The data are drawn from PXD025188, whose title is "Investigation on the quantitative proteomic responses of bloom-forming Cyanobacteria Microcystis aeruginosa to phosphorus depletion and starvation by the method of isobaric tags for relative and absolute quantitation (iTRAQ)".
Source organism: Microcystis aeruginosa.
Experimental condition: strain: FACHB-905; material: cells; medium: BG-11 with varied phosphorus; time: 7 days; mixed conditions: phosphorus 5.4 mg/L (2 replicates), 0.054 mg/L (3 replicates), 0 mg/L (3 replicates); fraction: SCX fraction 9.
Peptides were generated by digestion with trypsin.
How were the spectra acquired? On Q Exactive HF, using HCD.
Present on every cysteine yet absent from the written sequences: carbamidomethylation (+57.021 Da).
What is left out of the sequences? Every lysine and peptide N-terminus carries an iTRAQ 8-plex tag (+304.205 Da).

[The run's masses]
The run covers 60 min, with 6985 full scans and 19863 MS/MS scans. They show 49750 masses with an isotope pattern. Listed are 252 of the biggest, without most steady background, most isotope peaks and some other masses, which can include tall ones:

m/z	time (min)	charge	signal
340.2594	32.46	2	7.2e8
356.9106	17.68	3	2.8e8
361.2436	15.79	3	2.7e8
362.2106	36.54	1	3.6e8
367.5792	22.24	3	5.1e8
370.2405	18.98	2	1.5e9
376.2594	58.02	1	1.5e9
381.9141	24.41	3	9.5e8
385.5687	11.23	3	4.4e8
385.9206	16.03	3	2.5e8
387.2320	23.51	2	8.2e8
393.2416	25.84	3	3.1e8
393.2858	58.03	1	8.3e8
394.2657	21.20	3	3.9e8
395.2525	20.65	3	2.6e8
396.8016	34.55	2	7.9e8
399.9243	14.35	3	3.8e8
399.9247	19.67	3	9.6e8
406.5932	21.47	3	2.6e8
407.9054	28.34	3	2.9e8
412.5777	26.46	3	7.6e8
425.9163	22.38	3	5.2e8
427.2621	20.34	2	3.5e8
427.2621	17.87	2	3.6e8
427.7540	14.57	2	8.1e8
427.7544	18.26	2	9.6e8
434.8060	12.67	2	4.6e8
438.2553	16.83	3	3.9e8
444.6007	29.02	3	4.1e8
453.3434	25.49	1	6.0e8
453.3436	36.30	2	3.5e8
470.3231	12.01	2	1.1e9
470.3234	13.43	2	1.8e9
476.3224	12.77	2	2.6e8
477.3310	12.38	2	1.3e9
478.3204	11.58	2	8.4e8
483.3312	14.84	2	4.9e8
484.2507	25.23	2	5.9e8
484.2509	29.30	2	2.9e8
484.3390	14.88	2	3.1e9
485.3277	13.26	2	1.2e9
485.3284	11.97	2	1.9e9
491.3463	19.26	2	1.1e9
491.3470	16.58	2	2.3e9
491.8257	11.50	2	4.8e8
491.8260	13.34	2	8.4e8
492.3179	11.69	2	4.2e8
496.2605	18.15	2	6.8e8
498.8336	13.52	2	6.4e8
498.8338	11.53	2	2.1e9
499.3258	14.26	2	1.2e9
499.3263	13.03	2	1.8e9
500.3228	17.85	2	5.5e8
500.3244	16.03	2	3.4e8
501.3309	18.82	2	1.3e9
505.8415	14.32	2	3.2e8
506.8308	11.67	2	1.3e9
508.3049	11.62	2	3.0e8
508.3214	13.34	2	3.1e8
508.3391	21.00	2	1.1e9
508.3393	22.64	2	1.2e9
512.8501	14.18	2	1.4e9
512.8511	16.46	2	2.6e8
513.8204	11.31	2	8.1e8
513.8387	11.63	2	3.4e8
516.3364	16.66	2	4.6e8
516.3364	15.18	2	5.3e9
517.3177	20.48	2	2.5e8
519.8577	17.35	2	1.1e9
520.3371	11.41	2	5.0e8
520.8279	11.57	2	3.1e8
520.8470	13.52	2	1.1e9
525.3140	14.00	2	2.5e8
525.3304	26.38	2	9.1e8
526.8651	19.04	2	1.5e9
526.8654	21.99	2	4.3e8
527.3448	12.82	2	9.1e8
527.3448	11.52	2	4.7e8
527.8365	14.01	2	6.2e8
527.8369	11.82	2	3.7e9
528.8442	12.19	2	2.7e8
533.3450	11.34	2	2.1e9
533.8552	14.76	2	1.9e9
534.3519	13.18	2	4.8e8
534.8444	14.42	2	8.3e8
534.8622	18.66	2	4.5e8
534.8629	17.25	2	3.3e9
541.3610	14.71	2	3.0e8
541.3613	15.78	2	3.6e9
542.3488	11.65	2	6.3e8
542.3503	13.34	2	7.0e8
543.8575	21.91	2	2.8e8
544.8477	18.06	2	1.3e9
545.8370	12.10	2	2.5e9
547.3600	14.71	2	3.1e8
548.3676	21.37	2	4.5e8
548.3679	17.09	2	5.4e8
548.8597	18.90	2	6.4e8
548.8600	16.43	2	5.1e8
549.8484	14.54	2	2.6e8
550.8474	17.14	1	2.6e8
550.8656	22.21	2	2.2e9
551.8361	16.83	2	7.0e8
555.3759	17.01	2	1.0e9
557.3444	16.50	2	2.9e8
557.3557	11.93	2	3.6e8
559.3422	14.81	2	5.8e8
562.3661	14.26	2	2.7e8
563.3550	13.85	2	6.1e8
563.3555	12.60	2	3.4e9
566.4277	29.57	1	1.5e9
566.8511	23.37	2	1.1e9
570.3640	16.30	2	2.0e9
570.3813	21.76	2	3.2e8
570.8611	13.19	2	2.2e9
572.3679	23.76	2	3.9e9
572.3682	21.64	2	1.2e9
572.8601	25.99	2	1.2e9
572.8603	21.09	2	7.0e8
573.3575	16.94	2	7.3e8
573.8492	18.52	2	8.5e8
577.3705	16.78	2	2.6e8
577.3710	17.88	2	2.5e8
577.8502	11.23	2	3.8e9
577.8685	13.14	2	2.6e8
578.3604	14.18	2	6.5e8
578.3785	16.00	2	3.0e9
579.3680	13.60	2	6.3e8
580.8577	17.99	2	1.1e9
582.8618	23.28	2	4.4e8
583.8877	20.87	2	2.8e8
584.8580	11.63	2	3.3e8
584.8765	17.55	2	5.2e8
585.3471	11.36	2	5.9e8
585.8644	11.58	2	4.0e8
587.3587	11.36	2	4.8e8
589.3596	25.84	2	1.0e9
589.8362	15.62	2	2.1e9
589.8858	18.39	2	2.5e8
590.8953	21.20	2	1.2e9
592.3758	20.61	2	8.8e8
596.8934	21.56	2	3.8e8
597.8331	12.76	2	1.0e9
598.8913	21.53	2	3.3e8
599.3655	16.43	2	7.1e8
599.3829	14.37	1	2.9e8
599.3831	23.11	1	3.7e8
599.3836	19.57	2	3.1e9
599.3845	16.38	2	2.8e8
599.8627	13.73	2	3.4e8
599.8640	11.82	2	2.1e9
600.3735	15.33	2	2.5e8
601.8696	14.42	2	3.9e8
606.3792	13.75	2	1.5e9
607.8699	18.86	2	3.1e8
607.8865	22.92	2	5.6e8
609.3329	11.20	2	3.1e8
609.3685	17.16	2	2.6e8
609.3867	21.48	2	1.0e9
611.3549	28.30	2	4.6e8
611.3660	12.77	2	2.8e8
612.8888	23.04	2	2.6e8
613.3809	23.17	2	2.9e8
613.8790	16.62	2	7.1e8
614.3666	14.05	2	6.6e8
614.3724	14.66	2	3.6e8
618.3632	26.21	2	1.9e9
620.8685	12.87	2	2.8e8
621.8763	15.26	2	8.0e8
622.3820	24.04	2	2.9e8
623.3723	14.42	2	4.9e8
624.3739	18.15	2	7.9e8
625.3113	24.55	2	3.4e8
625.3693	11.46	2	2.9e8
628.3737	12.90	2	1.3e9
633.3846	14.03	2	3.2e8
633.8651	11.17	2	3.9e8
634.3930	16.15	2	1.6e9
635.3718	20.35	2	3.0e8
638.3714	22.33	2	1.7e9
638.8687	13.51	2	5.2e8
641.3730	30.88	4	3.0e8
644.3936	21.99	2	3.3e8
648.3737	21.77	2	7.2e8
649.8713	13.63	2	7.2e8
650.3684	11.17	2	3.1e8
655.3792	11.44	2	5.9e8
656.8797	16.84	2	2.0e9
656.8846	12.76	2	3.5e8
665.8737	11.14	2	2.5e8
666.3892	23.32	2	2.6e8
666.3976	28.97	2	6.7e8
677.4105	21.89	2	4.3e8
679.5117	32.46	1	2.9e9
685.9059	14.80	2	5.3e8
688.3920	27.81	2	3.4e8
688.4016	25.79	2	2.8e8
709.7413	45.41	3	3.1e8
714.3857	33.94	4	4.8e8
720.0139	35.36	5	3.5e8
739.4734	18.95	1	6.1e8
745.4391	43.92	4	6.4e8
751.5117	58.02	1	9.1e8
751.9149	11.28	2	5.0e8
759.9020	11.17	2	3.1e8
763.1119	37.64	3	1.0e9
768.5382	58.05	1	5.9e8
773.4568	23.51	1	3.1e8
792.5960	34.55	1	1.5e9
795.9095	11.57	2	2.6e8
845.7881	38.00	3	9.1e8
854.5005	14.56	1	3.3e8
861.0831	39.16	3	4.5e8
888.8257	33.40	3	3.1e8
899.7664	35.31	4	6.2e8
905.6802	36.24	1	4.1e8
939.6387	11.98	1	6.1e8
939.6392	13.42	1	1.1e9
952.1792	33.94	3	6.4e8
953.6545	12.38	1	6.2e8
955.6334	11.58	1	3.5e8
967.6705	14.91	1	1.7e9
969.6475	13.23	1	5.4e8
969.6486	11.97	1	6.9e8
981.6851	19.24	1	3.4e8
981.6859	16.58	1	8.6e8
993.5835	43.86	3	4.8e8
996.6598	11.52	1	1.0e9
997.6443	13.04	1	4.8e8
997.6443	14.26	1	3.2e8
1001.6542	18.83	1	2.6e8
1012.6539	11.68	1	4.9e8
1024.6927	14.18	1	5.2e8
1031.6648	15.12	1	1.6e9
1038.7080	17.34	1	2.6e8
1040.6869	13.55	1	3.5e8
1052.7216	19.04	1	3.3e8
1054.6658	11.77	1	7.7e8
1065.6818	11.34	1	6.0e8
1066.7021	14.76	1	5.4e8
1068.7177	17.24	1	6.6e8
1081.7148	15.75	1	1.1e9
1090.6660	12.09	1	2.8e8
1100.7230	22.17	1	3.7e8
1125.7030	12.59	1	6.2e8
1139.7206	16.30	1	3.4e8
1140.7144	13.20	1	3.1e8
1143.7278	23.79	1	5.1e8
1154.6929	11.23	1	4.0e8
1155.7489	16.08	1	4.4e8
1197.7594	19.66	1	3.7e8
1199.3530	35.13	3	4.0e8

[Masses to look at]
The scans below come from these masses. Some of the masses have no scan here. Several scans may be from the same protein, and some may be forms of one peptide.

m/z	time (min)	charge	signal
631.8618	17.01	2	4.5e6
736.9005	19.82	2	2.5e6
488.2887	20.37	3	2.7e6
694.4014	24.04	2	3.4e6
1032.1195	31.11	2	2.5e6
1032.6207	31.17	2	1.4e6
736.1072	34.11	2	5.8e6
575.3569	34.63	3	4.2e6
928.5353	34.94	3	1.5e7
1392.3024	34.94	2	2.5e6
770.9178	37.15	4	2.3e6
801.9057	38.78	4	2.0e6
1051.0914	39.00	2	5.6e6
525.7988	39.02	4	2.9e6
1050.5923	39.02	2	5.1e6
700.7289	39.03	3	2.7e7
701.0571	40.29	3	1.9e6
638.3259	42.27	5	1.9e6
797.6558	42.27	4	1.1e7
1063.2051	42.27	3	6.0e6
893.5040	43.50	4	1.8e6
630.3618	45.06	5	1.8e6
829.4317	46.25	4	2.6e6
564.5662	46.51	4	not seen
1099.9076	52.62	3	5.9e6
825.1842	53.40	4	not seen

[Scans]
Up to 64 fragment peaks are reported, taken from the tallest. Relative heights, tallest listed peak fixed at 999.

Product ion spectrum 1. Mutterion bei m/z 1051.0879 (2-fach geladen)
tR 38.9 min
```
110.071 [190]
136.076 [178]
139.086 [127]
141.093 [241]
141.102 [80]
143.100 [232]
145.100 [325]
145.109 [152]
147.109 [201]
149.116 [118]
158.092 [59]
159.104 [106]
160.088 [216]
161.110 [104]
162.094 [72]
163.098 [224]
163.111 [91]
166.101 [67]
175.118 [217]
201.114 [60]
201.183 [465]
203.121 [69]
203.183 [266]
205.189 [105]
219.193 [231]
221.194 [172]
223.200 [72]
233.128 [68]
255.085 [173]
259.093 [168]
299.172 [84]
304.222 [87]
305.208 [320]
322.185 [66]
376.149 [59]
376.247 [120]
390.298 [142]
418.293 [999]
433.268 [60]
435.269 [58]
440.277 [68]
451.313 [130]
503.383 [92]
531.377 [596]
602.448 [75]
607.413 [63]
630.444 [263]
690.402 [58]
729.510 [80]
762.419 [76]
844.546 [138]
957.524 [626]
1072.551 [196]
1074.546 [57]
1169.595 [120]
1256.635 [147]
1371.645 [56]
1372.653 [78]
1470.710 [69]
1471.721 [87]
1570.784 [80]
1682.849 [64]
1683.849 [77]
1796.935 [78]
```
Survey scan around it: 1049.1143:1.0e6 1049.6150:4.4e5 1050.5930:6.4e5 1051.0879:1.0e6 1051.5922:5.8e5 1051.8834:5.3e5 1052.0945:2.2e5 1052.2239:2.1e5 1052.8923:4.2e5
Peptide matches:
  LLVVDSPN[Deamidated]SHNLAIFR with an M+1 precursor (90%)
Peaks accounted for:
- 110.071: Imm-H
- 158.092: y1-NH3
- 175.118: y1
- 305.208: cleaved tag
- 322.185: y2
- 390.298: a1
- 418.293: b1
- 435.269: y3
- 503.383: a2
- 531.377: b2
- 602.448: a3
- 630.444: b3
- 729.510: b4
- 844.546: b5
- 957.524: y8
- 1072.551: y9
- 1169.595: y10
- 1256.635: y11
- 1371.645: y12
- 1372.653: y12 isotope
- 1470.710: y13
- 1471.721: y13 isotope
- 1682.849: y15
- 1683.849: y15 isotope

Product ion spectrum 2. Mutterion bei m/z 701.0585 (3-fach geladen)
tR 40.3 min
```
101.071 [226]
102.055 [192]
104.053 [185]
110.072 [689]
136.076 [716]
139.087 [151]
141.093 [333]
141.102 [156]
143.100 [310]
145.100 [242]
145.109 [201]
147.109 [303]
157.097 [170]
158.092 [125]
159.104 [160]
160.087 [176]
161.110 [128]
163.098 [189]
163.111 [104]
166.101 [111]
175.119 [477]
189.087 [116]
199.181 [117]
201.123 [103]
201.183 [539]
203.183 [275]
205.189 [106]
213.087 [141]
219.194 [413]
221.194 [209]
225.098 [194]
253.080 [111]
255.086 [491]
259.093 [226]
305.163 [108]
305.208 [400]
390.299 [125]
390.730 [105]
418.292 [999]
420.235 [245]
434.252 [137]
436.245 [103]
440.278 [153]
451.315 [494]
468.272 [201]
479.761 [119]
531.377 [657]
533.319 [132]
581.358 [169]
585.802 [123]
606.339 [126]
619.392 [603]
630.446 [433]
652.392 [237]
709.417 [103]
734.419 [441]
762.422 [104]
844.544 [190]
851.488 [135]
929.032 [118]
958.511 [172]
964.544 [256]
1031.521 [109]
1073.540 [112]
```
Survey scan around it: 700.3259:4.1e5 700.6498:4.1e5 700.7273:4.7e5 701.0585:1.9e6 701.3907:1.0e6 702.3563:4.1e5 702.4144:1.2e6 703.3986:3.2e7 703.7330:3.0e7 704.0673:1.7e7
Peptide matches:
  LLVVDSPN[Deamidated]SHN[Deamidated]LAIFR (98%)
Peaks accounted for:
- 110.072: Imm-H
- 158.092: y1-NH3
- 175.119: y1
- 305.163: y2-NH3
- 390.299: a1
- 418.292: b1
- 436.245: y7^2
- 479.761: y8^2
- 531.377: b2
- 585.802: y10^2
- 619.392: y5
- 630.446: b3
- 734.419: y6
- 844.544: b5
- 958.511: y8
- 1073.540: y9

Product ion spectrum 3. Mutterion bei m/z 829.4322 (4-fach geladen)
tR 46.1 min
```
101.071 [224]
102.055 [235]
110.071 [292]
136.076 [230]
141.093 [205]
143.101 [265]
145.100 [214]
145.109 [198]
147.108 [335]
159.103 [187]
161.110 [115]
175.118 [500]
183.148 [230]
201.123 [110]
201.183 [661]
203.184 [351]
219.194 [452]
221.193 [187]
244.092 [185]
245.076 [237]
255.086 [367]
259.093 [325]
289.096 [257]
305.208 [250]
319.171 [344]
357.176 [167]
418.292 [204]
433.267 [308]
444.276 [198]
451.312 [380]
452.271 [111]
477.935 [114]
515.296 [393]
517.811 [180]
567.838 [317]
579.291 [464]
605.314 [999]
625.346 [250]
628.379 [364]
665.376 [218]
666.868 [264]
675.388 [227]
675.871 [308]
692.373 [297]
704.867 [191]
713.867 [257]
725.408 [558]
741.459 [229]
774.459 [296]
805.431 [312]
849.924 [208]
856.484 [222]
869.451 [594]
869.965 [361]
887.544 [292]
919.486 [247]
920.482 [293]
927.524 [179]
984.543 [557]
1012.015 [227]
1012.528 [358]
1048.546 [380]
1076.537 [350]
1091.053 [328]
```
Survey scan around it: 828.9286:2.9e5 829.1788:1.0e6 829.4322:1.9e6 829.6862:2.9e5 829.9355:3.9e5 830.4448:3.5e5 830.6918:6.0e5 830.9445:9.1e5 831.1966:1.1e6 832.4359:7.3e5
Peptide matches:
  QGDPKDTVCQVADEIGADLILM[Oxidation]GSR with an M+2 precursor (99%)
Peaks accounted for:
- 101.071: Imm-Q
- 102.055: Imm-E
- 175.118: y1
- 244.092: internal-GAD
- 305.208: cleaved tag
- 319.171: y3
- 357.176: internal-IGAD
- 433.267: b1
- 567.838: b5^2
- 579.291: y5
- 605.314: b3
- 625.346: b6^2
- 666.868: b7-H2O^2
- 675.871: b7^2
- 692.373: y6
- 725.408: b8^2
- 741.459: y7-CH4SO
- 805.431: b9^2
- 856.484: y8-CH4SO
- 869.451: b10^2
- 920.482: y8
- 927.524: y9-CH4SO
- 984.543: y10-CH4SO
- 1012.015: b13^2
- 1048.546: y10
- 1076.537: b14^2

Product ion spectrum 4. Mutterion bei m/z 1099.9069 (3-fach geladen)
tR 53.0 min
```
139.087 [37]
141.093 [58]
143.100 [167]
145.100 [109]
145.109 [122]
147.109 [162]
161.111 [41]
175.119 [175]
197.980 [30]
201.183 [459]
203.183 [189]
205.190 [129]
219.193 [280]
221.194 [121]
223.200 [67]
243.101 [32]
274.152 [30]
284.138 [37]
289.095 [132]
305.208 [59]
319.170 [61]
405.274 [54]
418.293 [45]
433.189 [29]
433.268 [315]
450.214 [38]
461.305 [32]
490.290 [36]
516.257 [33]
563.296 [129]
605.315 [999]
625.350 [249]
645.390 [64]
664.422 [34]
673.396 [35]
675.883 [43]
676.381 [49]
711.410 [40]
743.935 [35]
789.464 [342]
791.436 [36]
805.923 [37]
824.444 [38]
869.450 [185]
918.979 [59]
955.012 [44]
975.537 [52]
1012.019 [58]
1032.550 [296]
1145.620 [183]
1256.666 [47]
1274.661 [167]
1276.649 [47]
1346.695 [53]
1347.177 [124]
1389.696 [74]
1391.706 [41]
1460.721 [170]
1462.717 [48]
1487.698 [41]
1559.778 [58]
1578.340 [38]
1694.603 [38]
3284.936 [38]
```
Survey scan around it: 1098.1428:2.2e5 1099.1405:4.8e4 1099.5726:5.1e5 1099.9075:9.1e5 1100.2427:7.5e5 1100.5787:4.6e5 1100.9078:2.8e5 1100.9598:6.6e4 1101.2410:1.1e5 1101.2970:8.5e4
Peptide matches:
  QGDPKDTVCQVADEIGADLILMGSR with an M+1 precursor (99%)
Peaks accounted for:
- 175.119: y1
- 289.095: internal-CQ
- 319.170: y3
- 405.274: a1
- 433.189: y4-NH3
- 433.268: b1
- 450.214: y4
- 490.290: b2
- 563.296: y5
- 605.315: b3
- 625.350: b6^2
- 675.883: b7^2
- 676.381: y6
- 789.464: y7
- 869.450: b10^2
- 918.979: b11^2
- 975.537: y9
- 1012.019: b13^2
- 1032.550: y10
- 1145.620: y11
- 1256.666: y12-H2O
- 1274.661: y12
- 1346.695: y22^2
- 1389.696: y13
- 1460.721: y14

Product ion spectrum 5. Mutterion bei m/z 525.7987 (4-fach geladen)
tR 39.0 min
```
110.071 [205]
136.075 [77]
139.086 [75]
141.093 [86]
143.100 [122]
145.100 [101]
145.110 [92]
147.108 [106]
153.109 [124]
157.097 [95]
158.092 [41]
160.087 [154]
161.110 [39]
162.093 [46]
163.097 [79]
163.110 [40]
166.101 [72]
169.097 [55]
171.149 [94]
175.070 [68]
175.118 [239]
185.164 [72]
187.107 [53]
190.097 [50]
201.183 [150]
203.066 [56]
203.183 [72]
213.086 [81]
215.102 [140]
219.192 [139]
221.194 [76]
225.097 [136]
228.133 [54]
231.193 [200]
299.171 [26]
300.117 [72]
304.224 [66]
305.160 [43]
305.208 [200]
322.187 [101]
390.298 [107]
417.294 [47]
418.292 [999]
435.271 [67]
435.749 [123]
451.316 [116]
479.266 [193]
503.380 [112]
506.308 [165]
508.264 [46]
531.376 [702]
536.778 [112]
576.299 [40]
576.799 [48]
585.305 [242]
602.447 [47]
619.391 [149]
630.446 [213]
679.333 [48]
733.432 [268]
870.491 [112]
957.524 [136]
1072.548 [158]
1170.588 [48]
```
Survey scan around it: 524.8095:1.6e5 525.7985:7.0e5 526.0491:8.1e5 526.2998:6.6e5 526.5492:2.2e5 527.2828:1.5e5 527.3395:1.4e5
Against scan 2, this peptide measures about 0.99 Da lighter. Recurring here: that scan's b1, b2, b3, y1 and y5. Shifted by that mass, divided by the ion's charge: scan 2's y6 to 733.432, y7^2 to 435.749, y8 to 957.524, y8^2 to 479.266, y9 to 1072.548.
Peptide matches:
  LLVVDSPN[Deamidated]SHNLAIFR (99%)
Peaks accounted for:
- 110.071: Imm-H
- 158.092: y1-NH3
- 175.070: internal-DS-CO
- 175.118: y1
- 187.107: internal-VD-CO
- 203.066: internal-DS
- 213.086: internal-PN[Deamidated]
- 215.102: internal-VD
- 225.097: internal-SH
- 228.133: internal-NL
- 299.171: internal-NLA
- 300.117: internal-DSP
- 305.160: y2-NH3
- 322.187: y2
- 390.298: a1
- 418.292: b1
- 435.271: y3
- 435.749: y7^2
- 479.266: y8^2
- 503.380: a2
- 506.308: y4
- 531.376: b2
- 536.778: y9^2
- 576.299: y10-H2O^2
- 576.799: y10-H2O^2 isotope
- 585.305: y10^2
- 602.447: a3
- 619.391: y5
- 630.446: b3
- 733.432: y6
- 870.491: y7
- 957.524: y8
- 1072.548: y9

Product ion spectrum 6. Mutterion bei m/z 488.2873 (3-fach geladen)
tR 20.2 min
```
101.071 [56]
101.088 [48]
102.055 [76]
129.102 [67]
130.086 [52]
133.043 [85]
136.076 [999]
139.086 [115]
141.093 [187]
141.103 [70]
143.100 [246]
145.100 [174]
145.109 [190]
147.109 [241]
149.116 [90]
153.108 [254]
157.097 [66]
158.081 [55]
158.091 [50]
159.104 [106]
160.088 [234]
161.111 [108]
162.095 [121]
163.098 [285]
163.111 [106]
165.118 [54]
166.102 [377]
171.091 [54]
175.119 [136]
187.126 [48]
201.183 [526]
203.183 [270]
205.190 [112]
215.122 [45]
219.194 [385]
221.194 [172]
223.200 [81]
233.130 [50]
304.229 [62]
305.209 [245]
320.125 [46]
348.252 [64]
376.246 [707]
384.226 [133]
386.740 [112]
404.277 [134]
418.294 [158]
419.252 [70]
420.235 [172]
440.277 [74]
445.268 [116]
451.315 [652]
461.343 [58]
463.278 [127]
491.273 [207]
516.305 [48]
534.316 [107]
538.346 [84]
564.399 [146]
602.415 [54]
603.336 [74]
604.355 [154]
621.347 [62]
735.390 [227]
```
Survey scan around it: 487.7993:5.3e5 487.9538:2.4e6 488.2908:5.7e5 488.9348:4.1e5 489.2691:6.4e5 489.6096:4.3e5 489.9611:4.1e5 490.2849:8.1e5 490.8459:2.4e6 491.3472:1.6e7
Peptide matches:
  ASASNYLK with an M+1 precursor (99%)
Peaks accounted for:
- 136.076: Imm-Y
- 305.209: cleaved tag
- 348.252: a1
- 376.246: b1
- 445.268: b2-H2O
- 451.315: y1
- 463.278: b2
- 516.305: b3-H2O
- 534.316: b3
- 564.399: y2
- 603.336: b4-H2O
- 621.347: b4
- 735.390: b5

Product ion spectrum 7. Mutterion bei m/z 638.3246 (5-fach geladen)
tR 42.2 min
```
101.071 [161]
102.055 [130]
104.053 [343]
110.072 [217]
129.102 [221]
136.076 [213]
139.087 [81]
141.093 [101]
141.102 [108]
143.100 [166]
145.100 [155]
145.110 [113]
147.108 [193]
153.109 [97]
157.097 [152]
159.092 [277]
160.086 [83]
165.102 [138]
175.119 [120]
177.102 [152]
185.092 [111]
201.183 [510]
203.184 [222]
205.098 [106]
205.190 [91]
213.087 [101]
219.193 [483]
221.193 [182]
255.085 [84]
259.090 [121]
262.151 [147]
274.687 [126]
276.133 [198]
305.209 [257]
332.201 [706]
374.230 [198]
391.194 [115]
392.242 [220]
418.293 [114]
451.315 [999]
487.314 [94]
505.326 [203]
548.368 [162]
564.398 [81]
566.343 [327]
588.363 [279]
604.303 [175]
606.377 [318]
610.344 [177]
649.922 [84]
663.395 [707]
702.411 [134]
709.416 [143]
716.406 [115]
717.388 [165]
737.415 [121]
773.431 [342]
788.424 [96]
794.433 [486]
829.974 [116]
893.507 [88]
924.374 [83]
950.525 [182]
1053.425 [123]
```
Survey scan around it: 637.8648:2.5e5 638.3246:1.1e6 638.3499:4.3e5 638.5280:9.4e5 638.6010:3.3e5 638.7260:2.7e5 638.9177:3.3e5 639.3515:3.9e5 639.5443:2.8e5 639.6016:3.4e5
Peptide matches:
  SLTMGVGFFQWDEDHLQEVPDK with an M+1 precursor (80%)
  none of these (20%)
Peaks accounted for:
- 101.071: Imm-Q
- 102.055: Imm-E
- 104.053: Imm-M
- 110.072: Imm-H
- 129.102: internal-GV-CO
- 157.097: internal-GV
- 159.092: Imm-W
- 177.102: internal-GF-CO
- 185.092: internal-PD-CO
- 205.098: internal-GF
- 213.087: internal-PD
- 276.133: internal-FQ
- 305.209: cleaved tag
- 332.201: y3^2
- 392.242: b1
- 451.315: y1
- 487.314: b2-H2O
- 505.326: b2
- 566.343: y2
- 588.363: b3-H2O
- 606.377: b3
- 663.395: y3
- 709.416: a4
- 737.415: b4
- 794.433: b5
- 893.507: b6
- 950.525: b7

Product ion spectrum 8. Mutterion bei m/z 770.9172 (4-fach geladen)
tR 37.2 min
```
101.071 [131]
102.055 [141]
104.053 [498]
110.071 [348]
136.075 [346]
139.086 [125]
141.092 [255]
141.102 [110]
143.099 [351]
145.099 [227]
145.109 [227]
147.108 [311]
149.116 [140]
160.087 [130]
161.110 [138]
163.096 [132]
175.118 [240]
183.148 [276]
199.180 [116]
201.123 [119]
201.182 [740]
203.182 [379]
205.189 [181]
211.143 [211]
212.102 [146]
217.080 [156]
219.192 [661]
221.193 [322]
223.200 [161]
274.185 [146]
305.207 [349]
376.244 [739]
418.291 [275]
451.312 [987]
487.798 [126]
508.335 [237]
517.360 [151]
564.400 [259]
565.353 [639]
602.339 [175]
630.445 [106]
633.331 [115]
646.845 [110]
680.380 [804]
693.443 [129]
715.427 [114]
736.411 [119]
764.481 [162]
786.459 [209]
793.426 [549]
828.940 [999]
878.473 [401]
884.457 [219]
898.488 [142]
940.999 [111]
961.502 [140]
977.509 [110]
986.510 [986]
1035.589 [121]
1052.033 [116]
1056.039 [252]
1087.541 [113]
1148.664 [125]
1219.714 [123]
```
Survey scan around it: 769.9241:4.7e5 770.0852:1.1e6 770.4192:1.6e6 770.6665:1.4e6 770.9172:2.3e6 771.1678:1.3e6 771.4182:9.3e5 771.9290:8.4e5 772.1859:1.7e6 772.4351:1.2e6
Peptide matches:
  SGIGTTTILAHNDAVTDMALLDGGK with an M+1 precursor (99%)
Peaks accounted for:
- 104.053: Imm-M
- 110.071: Imm-H
- 201.123: internal-VT
- 217.080: internal-TD
- 451.312: y1
- 508.335: y2
- 565.353: y3
- 680.380: y4
- 793.426: b13^2
- 828.940: b14^2
- 878.473: b15^2
- 977.509: b17-H2O^2
- 986.510: b17^2
- 1035.589: b8
- 1052.033: b18^2
- 1087.541: b19^2
- 1148.664: b9
- 1219.714: b10

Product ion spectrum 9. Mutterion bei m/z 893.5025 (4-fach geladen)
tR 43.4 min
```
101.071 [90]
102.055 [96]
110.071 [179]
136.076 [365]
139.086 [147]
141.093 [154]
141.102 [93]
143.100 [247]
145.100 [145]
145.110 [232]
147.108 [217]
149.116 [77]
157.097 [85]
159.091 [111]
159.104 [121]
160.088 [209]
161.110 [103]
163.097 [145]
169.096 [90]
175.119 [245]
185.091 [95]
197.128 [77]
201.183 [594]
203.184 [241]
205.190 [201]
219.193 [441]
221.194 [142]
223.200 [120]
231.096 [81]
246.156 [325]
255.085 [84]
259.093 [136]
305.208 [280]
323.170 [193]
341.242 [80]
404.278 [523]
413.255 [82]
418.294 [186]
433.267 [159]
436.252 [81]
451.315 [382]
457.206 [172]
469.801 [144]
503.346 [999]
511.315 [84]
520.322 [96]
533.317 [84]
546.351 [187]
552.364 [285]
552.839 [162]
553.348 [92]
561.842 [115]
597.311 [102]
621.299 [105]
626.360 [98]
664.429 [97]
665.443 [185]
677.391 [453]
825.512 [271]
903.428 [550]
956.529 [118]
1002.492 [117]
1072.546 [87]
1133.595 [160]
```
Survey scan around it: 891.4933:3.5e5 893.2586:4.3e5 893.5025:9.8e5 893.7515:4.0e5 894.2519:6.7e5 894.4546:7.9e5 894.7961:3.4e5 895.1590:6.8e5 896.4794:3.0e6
Peptide matches:
  VVPPQITTEALASKWEEGTQMLTK with an M+1 precursor (85%)
  VVPPQITTEALASKWEEGTQ[Deamidated]MLTK (5%)
The extra dalton could be deamidation or an isotope peak.
Peaks accounted for (first sequence):
- 101.071: Imm-Q
- 102.055: Imm-E
- 159.091: Imm-W
- 305.208: cleaved tag
- 323.170: internal-PPQ
- 404.278: b1
- 436.252: internal-PPQI
- 451.315: y1
- 503.346: b2
- 552.364: y2
- 665.443: y3
- 825.512: b5

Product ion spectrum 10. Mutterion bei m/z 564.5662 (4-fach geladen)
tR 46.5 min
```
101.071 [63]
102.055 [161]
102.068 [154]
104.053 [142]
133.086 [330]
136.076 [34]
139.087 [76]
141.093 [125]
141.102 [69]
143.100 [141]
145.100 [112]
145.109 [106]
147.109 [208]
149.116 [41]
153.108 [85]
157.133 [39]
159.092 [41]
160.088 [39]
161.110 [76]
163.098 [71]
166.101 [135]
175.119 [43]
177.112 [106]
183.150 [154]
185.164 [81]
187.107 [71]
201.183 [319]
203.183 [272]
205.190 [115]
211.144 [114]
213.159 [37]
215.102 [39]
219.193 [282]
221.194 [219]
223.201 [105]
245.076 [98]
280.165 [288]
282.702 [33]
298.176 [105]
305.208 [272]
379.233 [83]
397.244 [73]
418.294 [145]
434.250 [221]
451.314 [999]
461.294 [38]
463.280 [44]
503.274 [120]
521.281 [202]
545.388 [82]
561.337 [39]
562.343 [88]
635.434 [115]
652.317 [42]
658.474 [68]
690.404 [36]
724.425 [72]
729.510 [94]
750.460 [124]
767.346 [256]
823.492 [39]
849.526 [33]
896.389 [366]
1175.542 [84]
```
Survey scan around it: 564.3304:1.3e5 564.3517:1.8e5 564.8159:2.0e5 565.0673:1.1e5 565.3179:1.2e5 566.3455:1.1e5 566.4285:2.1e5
Peptide matches:
  ESMDEPLSVIVDAIK with an M+1 precursor (99%)
Peaks accounted for:
- 102.055: Imm-E
- 104.053: Imm-M
- 280.165: internal-PLS-H2O
- 282.702: y2^2
- 298.176: internal-PLS
- 305.208: cleaved tag
- 434.250: b1
- 451.314: y1
- 503.274: b2-H2O
- 521.281: b2
- 635.434: y3
- 652.317: b3
- 750.460: y4
- 767.346: b4
- 849.526: y5
- 896.389: b5
- 1175.542: b8-H2O

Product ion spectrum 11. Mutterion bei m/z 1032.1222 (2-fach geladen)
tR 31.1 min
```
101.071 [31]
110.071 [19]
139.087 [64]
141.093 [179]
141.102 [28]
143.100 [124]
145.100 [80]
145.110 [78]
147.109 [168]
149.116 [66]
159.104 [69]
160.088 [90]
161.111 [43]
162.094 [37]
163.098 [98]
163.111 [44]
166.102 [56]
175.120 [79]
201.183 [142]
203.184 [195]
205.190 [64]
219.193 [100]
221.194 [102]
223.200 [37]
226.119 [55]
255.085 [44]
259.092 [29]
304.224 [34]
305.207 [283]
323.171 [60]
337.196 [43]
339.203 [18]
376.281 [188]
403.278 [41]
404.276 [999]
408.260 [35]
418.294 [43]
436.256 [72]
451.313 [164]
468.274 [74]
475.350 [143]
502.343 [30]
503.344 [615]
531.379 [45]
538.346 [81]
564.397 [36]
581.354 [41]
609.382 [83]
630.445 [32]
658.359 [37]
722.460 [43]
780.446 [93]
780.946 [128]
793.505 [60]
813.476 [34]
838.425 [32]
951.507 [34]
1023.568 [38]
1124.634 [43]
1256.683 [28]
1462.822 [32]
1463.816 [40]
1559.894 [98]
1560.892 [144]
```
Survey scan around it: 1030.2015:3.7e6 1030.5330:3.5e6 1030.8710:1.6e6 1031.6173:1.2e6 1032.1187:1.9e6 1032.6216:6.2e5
Peptide matches:
  VVPPQITTEALASK with an M+1 precursor (99%)
Peaks accounted for:
- 101.071: Imm-Q
- 305.207: cleaved tag
- 376.281: a1
- 404.276: b1
- 451.313: y1
- 475.350: a2
- 503.344: b2
- 538.346: y2
- 609.382: y3
- 722.460: y4
- 780.446: y12^2
- 780.946: y12^2 isotope
- 793.505: y5
- 1124.634: y8
- 1462.822: y11
- 1463.816: y11 isotope
- 1559.894: y12
- 1560.892: y12 isotope

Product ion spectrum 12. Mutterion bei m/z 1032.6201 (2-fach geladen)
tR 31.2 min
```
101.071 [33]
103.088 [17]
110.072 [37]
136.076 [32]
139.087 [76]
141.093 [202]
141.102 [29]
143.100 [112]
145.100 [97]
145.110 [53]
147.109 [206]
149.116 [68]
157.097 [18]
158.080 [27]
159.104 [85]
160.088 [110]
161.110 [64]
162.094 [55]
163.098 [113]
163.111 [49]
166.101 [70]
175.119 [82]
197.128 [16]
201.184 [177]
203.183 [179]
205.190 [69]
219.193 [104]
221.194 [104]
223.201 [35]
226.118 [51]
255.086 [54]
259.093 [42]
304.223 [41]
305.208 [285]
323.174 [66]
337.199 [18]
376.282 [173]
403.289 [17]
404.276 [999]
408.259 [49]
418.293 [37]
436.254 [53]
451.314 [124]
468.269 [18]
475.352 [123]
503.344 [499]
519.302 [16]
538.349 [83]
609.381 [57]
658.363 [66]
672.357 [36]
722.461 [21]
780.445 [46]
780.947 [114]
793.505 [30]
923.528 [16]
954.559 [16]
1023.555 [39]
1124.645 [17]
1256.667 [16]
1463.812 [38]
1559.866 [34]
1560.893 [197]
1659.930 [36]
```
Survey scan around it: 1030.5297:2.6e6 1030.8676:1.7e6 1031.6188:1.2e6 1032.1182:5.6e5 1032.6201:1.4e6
Peptide matches:
  VVPPQITTEALASK with an M+2 precursor (80%)
  VVPPQ[Deamidated]ITTEALASK with an M+1 precursor (20%)
The extra dalton could be deamidation or an isotope peak.
Peaks accounted for (first sequence):
- 101.071: Imm-Q
- 305.208: cleaved tag
- 376.282: a1
- 404.276: b1
- 436.254: internal-PPQI
- 451.314: y1
- 475.352: a2
- 503.344: b2
- 538.349: y2
- 609.381: y3
- 722.461: y4
- 780.445: y12^2
- 780.947: y12^2 isotope
- 793.505: y5
- 1124.645: y8
- 1559.866: y12

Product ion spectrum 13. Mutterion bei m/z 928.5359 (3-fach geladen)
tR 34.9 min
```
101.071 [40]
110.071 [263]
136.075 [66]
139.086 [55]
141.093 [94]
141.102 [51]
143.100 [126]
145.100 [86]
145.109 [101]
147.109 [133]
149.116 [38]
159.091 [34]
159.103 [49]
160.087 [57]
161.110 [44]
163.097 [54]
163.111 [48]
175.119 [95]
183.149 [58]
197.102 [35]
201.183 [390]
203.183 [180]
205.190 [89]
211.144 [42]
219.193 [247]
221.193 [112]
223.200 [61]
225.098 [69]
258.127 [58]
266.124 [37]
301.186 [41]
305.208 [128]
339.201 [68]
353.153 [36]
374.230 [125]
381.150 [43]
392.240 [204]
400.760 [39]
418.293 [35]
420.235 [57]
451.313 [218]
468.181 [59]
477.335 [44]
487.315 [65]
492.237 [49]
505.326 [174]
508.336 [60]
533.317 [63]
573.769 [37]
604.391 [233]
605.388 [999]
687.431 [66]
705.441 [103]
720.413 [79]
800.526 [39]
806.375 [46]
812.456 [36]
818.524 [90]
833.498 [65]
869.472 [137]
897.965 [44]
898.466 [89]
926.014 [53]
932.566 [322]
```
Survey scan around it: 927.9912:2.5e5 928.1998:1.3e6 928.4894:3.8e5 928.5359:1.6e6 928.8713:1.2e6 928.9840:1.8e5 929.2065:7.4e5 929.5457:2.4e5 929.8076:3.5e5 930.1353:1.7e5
Peptide matches:
  SIVTLNPLQSHQDLVIDPGK with an M+1 precursor (90%)
Peaks accounted for:
- 101.071: Imm-Q
- 110.071: Imm-H
- 183.149: internal-PL-CO
- 197.102: internal-SH-CO
- 211.144: internal-PL
- 225.098: internal-SH
- 266.124: internal-HQ
- 305.208: cleaved tag
- 339.201: internal-PLQ
- 353.153: internal-QSH
- 381.150: internal-HQD
- 392.240: b1
- 451.313: y1
- 468.181: internal-SHQD
- 477.335: a2
- 487.315: b2-H2O
- 505.326: b2
- 508.336: y2
- 604.391: b3
- 605.388: y3
- 687.431: b4-H2O
- 705.441: b4
- 720.413: y4
- 818.524: b5
- 833.498: y5
- 869.472: b13^2
- 926.014: b14^2
- 932.566: b6

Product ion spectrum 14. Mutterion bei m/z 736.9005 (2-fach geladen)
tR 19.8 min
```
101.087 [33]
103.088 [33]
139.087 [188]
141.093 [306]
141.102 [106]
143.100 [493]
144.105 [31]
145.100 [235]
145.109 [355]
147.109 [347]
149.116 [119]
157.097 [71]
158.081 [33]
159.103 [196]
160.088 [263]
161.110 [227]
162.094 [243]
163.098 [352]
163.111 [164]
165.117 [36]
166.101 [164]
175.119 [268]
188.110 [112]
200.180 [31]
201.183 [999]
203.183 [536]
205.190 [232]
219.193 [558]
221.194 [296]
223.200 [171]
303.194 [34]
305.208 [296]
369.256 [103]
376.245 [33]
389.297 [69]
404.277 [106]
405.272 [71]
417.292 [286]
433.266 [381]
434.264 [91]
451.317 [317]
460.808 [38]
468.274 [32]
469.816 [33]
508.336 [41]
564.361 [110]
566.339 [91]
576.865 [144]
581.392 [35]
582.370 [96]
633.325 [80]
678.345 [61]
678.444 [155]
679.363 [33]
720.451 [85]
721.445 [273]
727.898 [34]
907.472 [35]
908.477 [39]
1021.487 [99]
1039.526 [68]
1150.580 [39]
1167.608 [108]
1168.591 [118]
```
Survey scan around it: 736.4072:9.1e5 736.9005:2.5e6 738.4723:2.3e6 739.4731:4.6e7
Peptide matches:
  QMNLDDK with an M+1 precursor (45%)
  none of these (55%)
Peaks accounted for:
- 305.208: cleaved tag
- 405.272: a1
- 433.266: b1
- 451.317: y1
- 566.339: y2
- 678.345: b3
- 908.477: y5
- 1021.487: b6
- 1039.526: y6

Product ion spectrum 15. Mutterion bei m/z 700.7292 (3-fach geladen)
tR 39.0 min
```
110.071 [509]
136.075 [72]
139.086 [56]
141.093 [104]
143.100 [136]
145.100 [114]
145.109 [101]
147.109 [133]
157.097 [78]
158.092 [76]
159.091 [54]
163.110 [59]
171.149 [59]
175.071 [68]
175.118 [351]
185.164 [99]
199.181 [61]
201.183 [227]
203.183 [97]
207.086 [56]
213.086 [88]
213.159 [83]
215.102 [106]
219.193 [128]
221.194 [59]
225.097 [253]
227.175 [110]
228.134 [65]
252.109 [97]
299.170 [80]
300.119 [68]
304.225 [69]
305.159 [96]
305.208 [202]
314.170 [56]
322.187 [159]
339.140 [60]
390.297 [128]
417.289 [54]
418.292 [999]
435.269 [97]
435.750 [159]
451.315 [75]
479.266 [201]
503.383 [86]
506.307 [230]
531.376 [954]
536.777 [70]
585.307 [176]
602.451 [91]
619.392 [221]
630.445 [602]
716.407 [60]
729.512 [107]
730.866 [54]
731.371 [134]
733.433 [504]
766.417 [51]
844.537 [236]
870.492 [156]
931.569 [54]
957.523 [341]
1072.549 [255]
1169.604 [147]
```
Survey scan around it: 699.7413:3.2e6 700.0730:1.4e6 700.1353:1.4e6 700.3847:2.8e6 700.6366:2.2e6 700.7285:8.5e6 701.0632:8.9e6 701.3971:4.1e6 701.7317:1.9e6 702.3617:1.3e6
The same neutral mass as scan 5, in a different charge state and at about the same time. Recurring here: scan 5's y6, y7, y7^2, y8, y8^2, y9, y9^2 and y10^2.
Peptide matches:
  LLVVDSPN[Deamidated]SHNLAIFR (99%)
Peaks accounted for:
- 110.071: Imm-H
- 158.092: y1-NH3
- 175.118: y1
- 185.164: internal-LV-CO
- 207.086: internal-SH-H2O
- 213.086: internal-PN[Deamidated]
- 213.159: internal-LV
- 215.102: internal-VD
- 225.097: internal-SH
- 228.134: internal-NL
- 252.109: internal-HN
- 299.170: internal-NLA
- 300.119: internal-DSP
- 305.159: y2-NH3
- 314.170: internal-VVD
- 322.187: y2
- 339.140: internal-SHN
- 390.297: a1
- 418.292: b1
- 435.269: y3
- 435.750: y7^2
- 479.266: y8^2
- 503.383: a2
- 506.307: y4
- 531.376: b2
- 536.777: y9^2
- 585.307: y10^2
- 602.451: a3
- 619.392: y5
- 630.445: b3
- 716.407: y6-NH3
- 729.512: b4
- 733.433: y6
- 844.537: b5
- 870.492: y7
- 931.569: b6
- 957.523: y8
- 1072.549: y9
- 1169.604: y10

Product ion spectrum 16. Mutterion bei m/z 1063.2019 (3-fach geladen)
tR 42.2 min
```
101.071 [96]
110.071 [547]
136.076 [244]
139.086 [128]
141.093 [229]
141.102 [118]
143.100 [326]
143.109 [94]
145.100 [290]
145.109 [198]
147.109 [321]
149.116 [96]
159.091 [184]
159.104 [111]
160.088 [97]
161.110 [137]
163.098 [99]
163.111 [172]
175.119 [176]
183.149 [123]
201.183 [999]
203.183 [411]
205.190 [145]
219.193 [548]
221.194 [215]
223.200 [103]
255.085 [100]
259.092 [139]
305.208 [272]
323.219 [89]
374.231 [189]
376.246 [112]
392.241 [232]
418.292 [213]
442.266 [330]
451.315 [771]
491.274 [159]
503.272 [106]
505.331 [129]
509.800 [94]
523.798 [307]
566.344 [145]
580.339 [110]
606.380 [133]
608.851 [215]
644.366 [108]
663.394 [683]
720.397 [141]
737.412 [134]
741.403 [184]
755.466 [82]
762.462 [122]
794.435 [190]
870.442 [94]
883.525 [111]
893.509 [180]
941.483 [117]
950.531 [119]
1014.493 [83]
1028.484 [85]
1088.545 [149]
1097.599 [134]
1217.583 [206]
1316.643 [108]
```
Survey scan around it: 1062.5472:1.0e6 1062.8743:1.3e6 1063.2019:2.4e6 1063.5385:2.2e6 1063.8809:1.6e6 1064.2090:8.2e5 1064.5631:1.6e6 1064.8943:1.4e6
Peptide matches:
  SLTMGVGFFQWDEDHLQEVPDK with an M+1 precursor (75%)
  SLTMGVGFFQ[Deamidated]WDEDHLQEVPDK (15%)
  SLTMGVGFFQWDEDHLQ[Deamidated]EVPDK (5%)
The extra dalton could be deamidation or an isotope peak.
Peaks accounted for (first sequence):
- 101.071: Imm-Q
- 110.071: Imm-H
- 159.091: Imm-W
- 392.241: b1
- 451.315: y1
- 505.331: b2
- 566.344: y2
- 606.380: b3
- 663.394: y3
- 737.412: b4
- 762.462: y4
- 794.435: b5
- 893.509: b6
- 950.531: b7
- 1097.599: b8

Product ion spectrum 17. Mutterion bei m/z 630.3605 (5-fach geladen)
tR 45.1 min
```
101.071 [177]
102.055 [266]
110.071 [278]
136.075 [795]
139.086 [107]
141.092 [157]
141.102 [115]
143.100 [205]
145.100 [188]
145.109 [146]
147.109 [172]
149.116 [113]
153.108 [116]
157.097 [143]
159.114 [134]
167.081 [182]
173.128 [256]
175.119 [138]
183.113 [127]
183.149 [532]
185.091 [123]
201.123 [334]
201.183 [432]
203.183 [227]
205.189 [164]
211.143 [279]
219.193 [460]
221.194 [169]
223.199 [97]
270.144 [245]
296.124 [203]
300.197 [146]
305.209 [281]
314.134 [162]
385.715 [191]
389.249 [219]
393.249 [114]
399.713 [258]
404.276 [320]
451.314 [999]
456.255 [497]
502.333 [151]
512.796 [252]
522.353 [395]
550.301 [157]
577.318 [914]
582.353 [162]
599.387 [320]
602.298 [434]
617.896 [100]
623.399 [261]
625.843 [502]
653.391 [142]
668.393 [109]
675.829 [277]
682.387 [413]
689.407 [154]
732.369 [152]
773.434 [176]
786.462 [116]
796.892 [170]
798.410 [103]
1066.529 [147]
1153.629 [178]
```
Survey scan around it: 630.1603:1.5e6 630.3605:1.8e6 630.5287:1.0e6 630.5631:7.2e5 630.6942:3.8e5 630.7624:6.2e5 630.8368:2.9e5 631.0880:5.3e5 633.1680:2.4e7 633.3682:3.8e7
Peptide matches:
  CHPVLLEPILSVTVLAPSEYTAK with an M+2 precursor (99%)
Peaks accounted for:
- 102.055: Imm-E
- 110.071: Imm-H
- 136.075: Imm-Y
- 157.097: internal-PS-CO
- 167.081: internal-PS-H2O
- 173.128: internal-LS-CO
- 183.113: internal-LS-H2O
- 183.149: internal-PI-CO
- 185.091: internal-PS
- 201.123: internal-LS
- 211.143: internal-PI
- 296.124: internal-PSE-H2O
- 305.209: cleaved tag
- 314.134: internal-PSE
- 399.713: b4^2
- 451.314: y1
- 456.255: b5^2
- 512.796: b6^2
- 522.353: y2
- 550.301: y7^2
- 577.318: b7^2
- 602.298: b2
- 623.399: y3
- 625.843: b8^2
- 682.387: b9^2
- 773.434: b11-H2O^2
- 786.462: y4
- 1153.629: b7

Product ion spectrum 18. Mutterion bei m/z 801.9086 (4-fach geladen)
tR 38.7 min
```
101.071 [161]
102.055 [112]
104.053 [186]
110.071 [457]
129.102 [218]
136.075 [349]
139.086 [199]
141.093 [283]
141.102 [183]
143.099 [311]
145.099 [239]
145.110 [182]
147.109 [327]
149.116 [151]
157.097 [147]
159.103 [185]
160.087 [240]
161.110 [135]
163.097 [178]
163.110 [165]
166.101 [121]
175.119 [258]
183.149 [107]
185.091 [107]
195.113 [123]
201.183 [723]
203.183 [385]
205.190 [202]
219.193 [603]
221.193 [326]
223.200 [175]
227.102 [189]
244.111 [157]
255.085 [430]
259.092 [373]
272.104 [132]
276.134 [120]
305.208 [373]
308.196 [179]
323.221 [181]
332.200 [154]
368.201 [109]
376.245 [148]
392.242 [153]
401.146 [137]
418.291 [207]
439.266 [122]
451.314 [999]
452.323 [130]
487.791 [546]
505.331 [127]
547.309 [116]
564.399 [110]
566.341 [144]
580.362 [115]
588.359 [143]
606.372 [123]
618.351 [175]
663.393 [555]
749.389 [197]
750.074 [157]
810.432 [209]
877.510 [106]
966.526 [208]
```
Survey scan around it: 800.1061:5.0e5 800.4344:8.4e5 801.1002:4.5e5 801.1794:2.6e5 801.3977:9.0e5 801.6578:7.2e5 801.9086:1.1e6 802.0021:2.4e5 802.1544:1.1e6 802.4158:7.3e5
Peptide matches:
  SLTM[Oxidation]GVGFFQWDEDHLQEVPDK with an M+2 precursor (85%)
  none of these (15%)
Peaks accounted for:
- 101.071: Imm-Q
- 102.055: Imm-E
- 104.053: Imm-M
- 110.071: Imm-H
- 305.208: cleaved tag
- 332.200: y3^2
- 392.242: b1
- 451.314: y1
- 505.331: b2
- 566.341: y2
- 588.359: b3-H2O
- 606.372: b3
- 663.393: y3
- 810.432: b5
- 966.526: b7

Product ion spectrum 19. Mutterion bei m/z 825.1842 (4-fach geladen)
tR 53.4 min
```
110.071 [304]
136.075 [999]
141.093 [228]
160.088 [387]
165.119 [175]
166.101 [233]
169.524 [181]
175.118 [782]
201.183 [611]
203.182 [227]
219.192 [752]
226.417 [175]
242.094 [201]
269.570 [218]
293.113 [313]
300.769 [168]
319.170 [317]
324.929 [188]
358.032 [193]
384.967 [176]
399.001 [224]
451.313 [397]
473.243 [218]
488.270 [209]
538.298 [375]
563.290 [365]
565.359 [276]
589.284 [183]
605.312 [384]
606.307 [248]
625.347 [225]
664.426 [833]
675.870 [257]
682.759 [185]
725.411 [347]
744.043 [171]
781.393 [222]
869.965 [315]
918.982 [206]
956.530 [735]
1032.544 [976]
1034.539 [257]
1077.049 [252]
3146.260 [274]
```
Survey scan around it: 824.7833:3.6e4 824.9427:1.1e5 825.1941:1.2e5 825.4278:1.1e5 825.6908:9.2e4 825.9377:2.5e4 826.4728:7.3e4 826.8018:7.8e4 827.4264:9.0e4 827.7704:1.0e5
Peptide matches:
  QGDPKDTVCQVADEIGADLILMGSR with an M+1 precursor (90%)
Peaks accounted for:
- 160.088: y3^2
- 175.118: y1
- 319.170: y3
- 488.270: y9^2
- 563.290: y5
- 605.312: b3
- 625.347: b6^2
- 675.870: b7^2
- 725.411: b8^2
- 918.982: b11^2
- 1032.544: y10

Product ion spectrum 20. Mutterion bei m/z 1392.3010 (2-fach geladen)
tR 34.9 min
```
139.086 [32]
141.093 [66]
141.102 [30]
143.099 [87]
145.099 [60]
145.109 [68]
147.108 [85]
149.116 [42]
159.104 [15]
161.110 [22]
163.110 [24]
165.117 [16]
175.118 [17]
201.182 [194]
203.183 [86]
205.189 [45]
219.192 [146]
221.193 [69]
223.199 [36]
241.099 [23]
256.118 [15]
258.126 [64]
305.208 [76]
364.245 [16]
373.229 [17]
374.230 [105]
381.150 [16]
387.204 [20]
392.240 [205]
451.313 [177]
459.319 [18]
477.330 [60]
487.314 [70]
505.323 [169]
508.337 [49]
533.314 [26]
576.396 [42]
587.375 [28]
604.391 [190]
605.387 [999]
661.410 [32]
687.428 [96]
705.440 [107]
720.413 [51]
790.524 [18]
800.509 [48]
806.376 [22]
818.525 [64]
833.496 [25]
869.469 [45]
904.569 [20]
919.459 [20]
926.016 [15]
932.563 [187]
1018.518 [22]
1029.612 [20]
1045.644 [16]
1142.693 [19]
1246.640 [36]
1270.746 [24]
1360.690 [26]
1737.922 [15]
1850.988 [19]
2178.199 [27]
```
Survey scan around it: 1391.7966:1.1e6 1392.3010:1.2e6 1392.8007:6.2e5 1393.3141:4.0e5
Peptide matches:
  SIVTLNPLQSHQDLVIDPGK with an M+1 precursor (90%)
Peaks accounted for:
- 305.208: cleaved tag
- 364.245: a1
- 381.150: internal-HQD
- 392.240: b1
- 451.313: y1
- 477.330: a2
- 487.314: b2-H2O
- 505.323: b2
- 508.337: y2
- 576.396: a3
- 587.375: y3-H2O
- 604.391: b3
- 605.387: y3
- 687.428: b4-H2O
- 705.440: b4
- 720.413: y4
- 790.524: a5
- 800.509: b5-H2O
- 818.525: b5
- 833.496: y5
- 869.469: b13^2
- 904.569: a6
- 926.016: b14^2
- 932.563: b6
- 1029.612: b7
- 1045.644: y7
- 1142.693: b8
- 1270.746: b9
- 1737.922: b13
- 1850.988: b14
- 2178.199: b17

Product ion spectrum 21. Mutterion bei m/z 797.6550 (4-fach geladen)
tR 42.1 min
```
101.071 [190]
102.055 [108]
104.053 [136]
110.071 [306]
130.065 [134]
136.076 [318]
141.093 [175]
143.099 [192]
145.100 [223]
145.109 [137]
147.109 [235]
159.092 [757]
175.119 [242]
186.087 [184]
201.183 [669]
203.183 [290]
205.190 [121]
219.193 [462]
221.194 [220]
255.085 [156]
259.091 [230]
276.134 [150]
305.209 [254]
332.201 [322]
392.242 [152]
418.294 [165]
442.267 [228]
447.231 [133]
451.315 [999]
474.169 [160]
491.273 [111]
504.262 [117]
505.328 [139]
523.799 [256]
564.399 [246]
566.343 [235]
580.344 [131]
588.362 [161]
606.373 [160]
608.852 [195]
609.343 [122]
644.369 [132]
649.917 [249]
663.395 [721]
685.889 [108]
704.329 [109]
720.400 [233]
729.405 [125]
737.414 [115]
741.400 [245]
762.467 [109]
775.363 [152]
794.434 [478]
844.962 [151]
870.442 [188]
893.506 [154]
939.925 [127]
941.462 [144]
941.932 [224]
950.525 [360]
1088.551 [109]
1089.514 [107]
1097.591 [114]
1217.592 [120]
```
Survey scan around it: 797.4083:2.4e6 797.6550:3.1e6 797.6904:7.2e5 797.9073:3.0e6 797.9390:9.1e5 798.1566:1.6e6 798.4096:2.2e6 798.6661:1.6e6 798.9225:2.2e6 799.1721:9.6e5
Peptide matches:
  SLTMGVGFFQWDEDHLQEVPDK with an M+1 precursor (95%)
Peaks accounted for:
- 101.071: Imm-Q
- 102.055: Imm-E
- 104.053: Imm-M
- 110.071: Imm-H
- 159.092: Imm-W
- 305.209: cleaved tag
- 332.201: y3^2
- 392.242: b1
- 451.315: y1
- 505.328: b2
- 566.343: y2
- 588.362: b3-H2O
- 606.373: b3
- 663.395: y3
- 737.414: b4
- 762.467: y4
- 794.434: b5
- 893.506: b6
- 950.525: b7
- 1097.591: b8

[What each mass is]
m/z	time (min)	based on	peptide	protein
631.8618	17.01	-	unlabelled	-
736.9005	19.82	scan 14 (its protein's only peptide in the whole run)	QMNLDDK with an M+1 precursor (only a guess)	pcrA, if the peptide is right (rests on one peptide)
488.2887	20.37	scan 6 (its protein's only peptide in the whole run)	ASASNYLK with an M+1 precursor	argJ (rests on one peptide)
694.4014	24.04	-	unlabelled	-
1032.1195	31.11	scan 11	VVPPQITTEALASK with an M+1 precursor	Universal stress protein (B0JVR7)
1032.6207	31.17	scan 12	VVPPQITTEALASK with an M+2 precursor (uncertain)	Universal stress protein (B0JVR7)
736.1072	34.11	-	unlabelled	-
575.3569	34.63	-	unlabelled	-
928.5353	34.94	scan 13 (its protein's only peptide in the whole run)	SIVTLNPLQSHQDLVIDPGK with an M+1 precursor	aroA (rests on one peptide)
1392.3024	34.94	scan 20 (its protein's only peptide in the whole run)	SIVTLNPLQSHQDLVIDPGK with an M+1 precursor	aroA (rests on one peptide)
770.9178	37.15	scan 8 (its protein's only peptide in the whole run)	SGIGTTTILAHNDAVTDMALLDGGK with an M+1 precursor	WD-repeat protein (B0JNF5) (rests on one peptide)
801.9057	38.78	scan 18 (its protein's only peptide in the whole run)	SLTM[Oxidation]GVGFFQWDEDHLQEVPDK with an M+2 precursor	fus (rests on one peptide)
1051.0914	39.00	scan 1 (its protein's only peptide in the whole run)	LLVVDSPN[Deamidated]SHNLAIFR with an M+1 precursor	queA (rests on one peptide)
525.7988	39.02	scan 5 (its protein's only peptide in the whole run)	LLVVDSPN[Deamidated]SHNLAIFR	queA (rests on one peptide)
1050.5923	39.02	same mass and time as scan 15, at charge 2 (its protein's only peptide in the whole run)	LLVVDSPN[Deamidated]SHNLAIFR	queA (rests on one peptide)
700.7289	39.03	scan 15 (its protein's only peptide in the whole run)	LLVVDSPN[Deamidated]SHNLAIFR	queA (rests on one peptide)
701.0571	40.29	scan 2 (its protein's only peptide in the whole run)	LLVVDSPN[Deamidated]SHN[Deamidated]LAIFR	queA (rests on one peptide)
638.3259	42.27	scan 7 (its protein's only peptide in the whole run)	SLTMGVGFFQWDEDHLQEVPDK with an M+1 precursor (uncertain)	fus, if the peptide is right (rests on one peptide)
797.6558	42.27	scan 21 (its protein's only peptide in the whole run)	SLTMGVGFFQWDEDHLQEVPDK with an M+1 precursor	fus (rests on one peptide)
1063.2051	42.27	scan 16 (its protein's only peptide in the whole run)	SLTMGVGFFQWDEDHLQEVPDK with an M+1 precursor (uncertain)	fus (rests on one peptide)
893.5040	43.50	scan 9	VVPPQITTEALASKWEEGTQMLTK with an M+1 precursor	Universal stress protein (B0JVR7)
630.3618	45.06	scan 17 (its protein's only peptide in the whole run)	CHPVLLEPILSVTVLAPSEYTAK with an M+2 precursor	fus (rests on one peptide)
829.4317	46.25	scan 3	QGDPKDTVCQVADEIGADLILM[Oxidation]GSR with an M+2 precursor	Universal stress protein (B0JVR7)
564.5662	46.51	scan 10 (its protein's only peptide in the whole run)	ESMDEPLSVIVDAIK with an M+1 precursor	mreB (rests on one peptide)
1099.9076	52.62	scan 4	QGDPKDTVCQVADEIGADLILMGSR with an M+1 precursor	Universal stress protein (B0JVR7)
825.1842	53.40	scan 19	QGDPKDTVCQVADEIGADLILMGSR with an M+1 precursor	Universal stress protein (B0JVR7)

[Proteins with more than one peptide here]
- Scans 3, 4, 9, 11, 12 and 19: 3 peptides of Universal stress protein (MAE_48380, B0JVR7). These scans cover residues 38-61 and 79-103 of its 284 residues.
- Scans 16, 17, 18 and 21: 2 peptides of Elongation factor EF-G (fus, B0JHL1). These scans cover residues 575-597 and 642-663 of its 677 residues. Scan 7 may belong here too.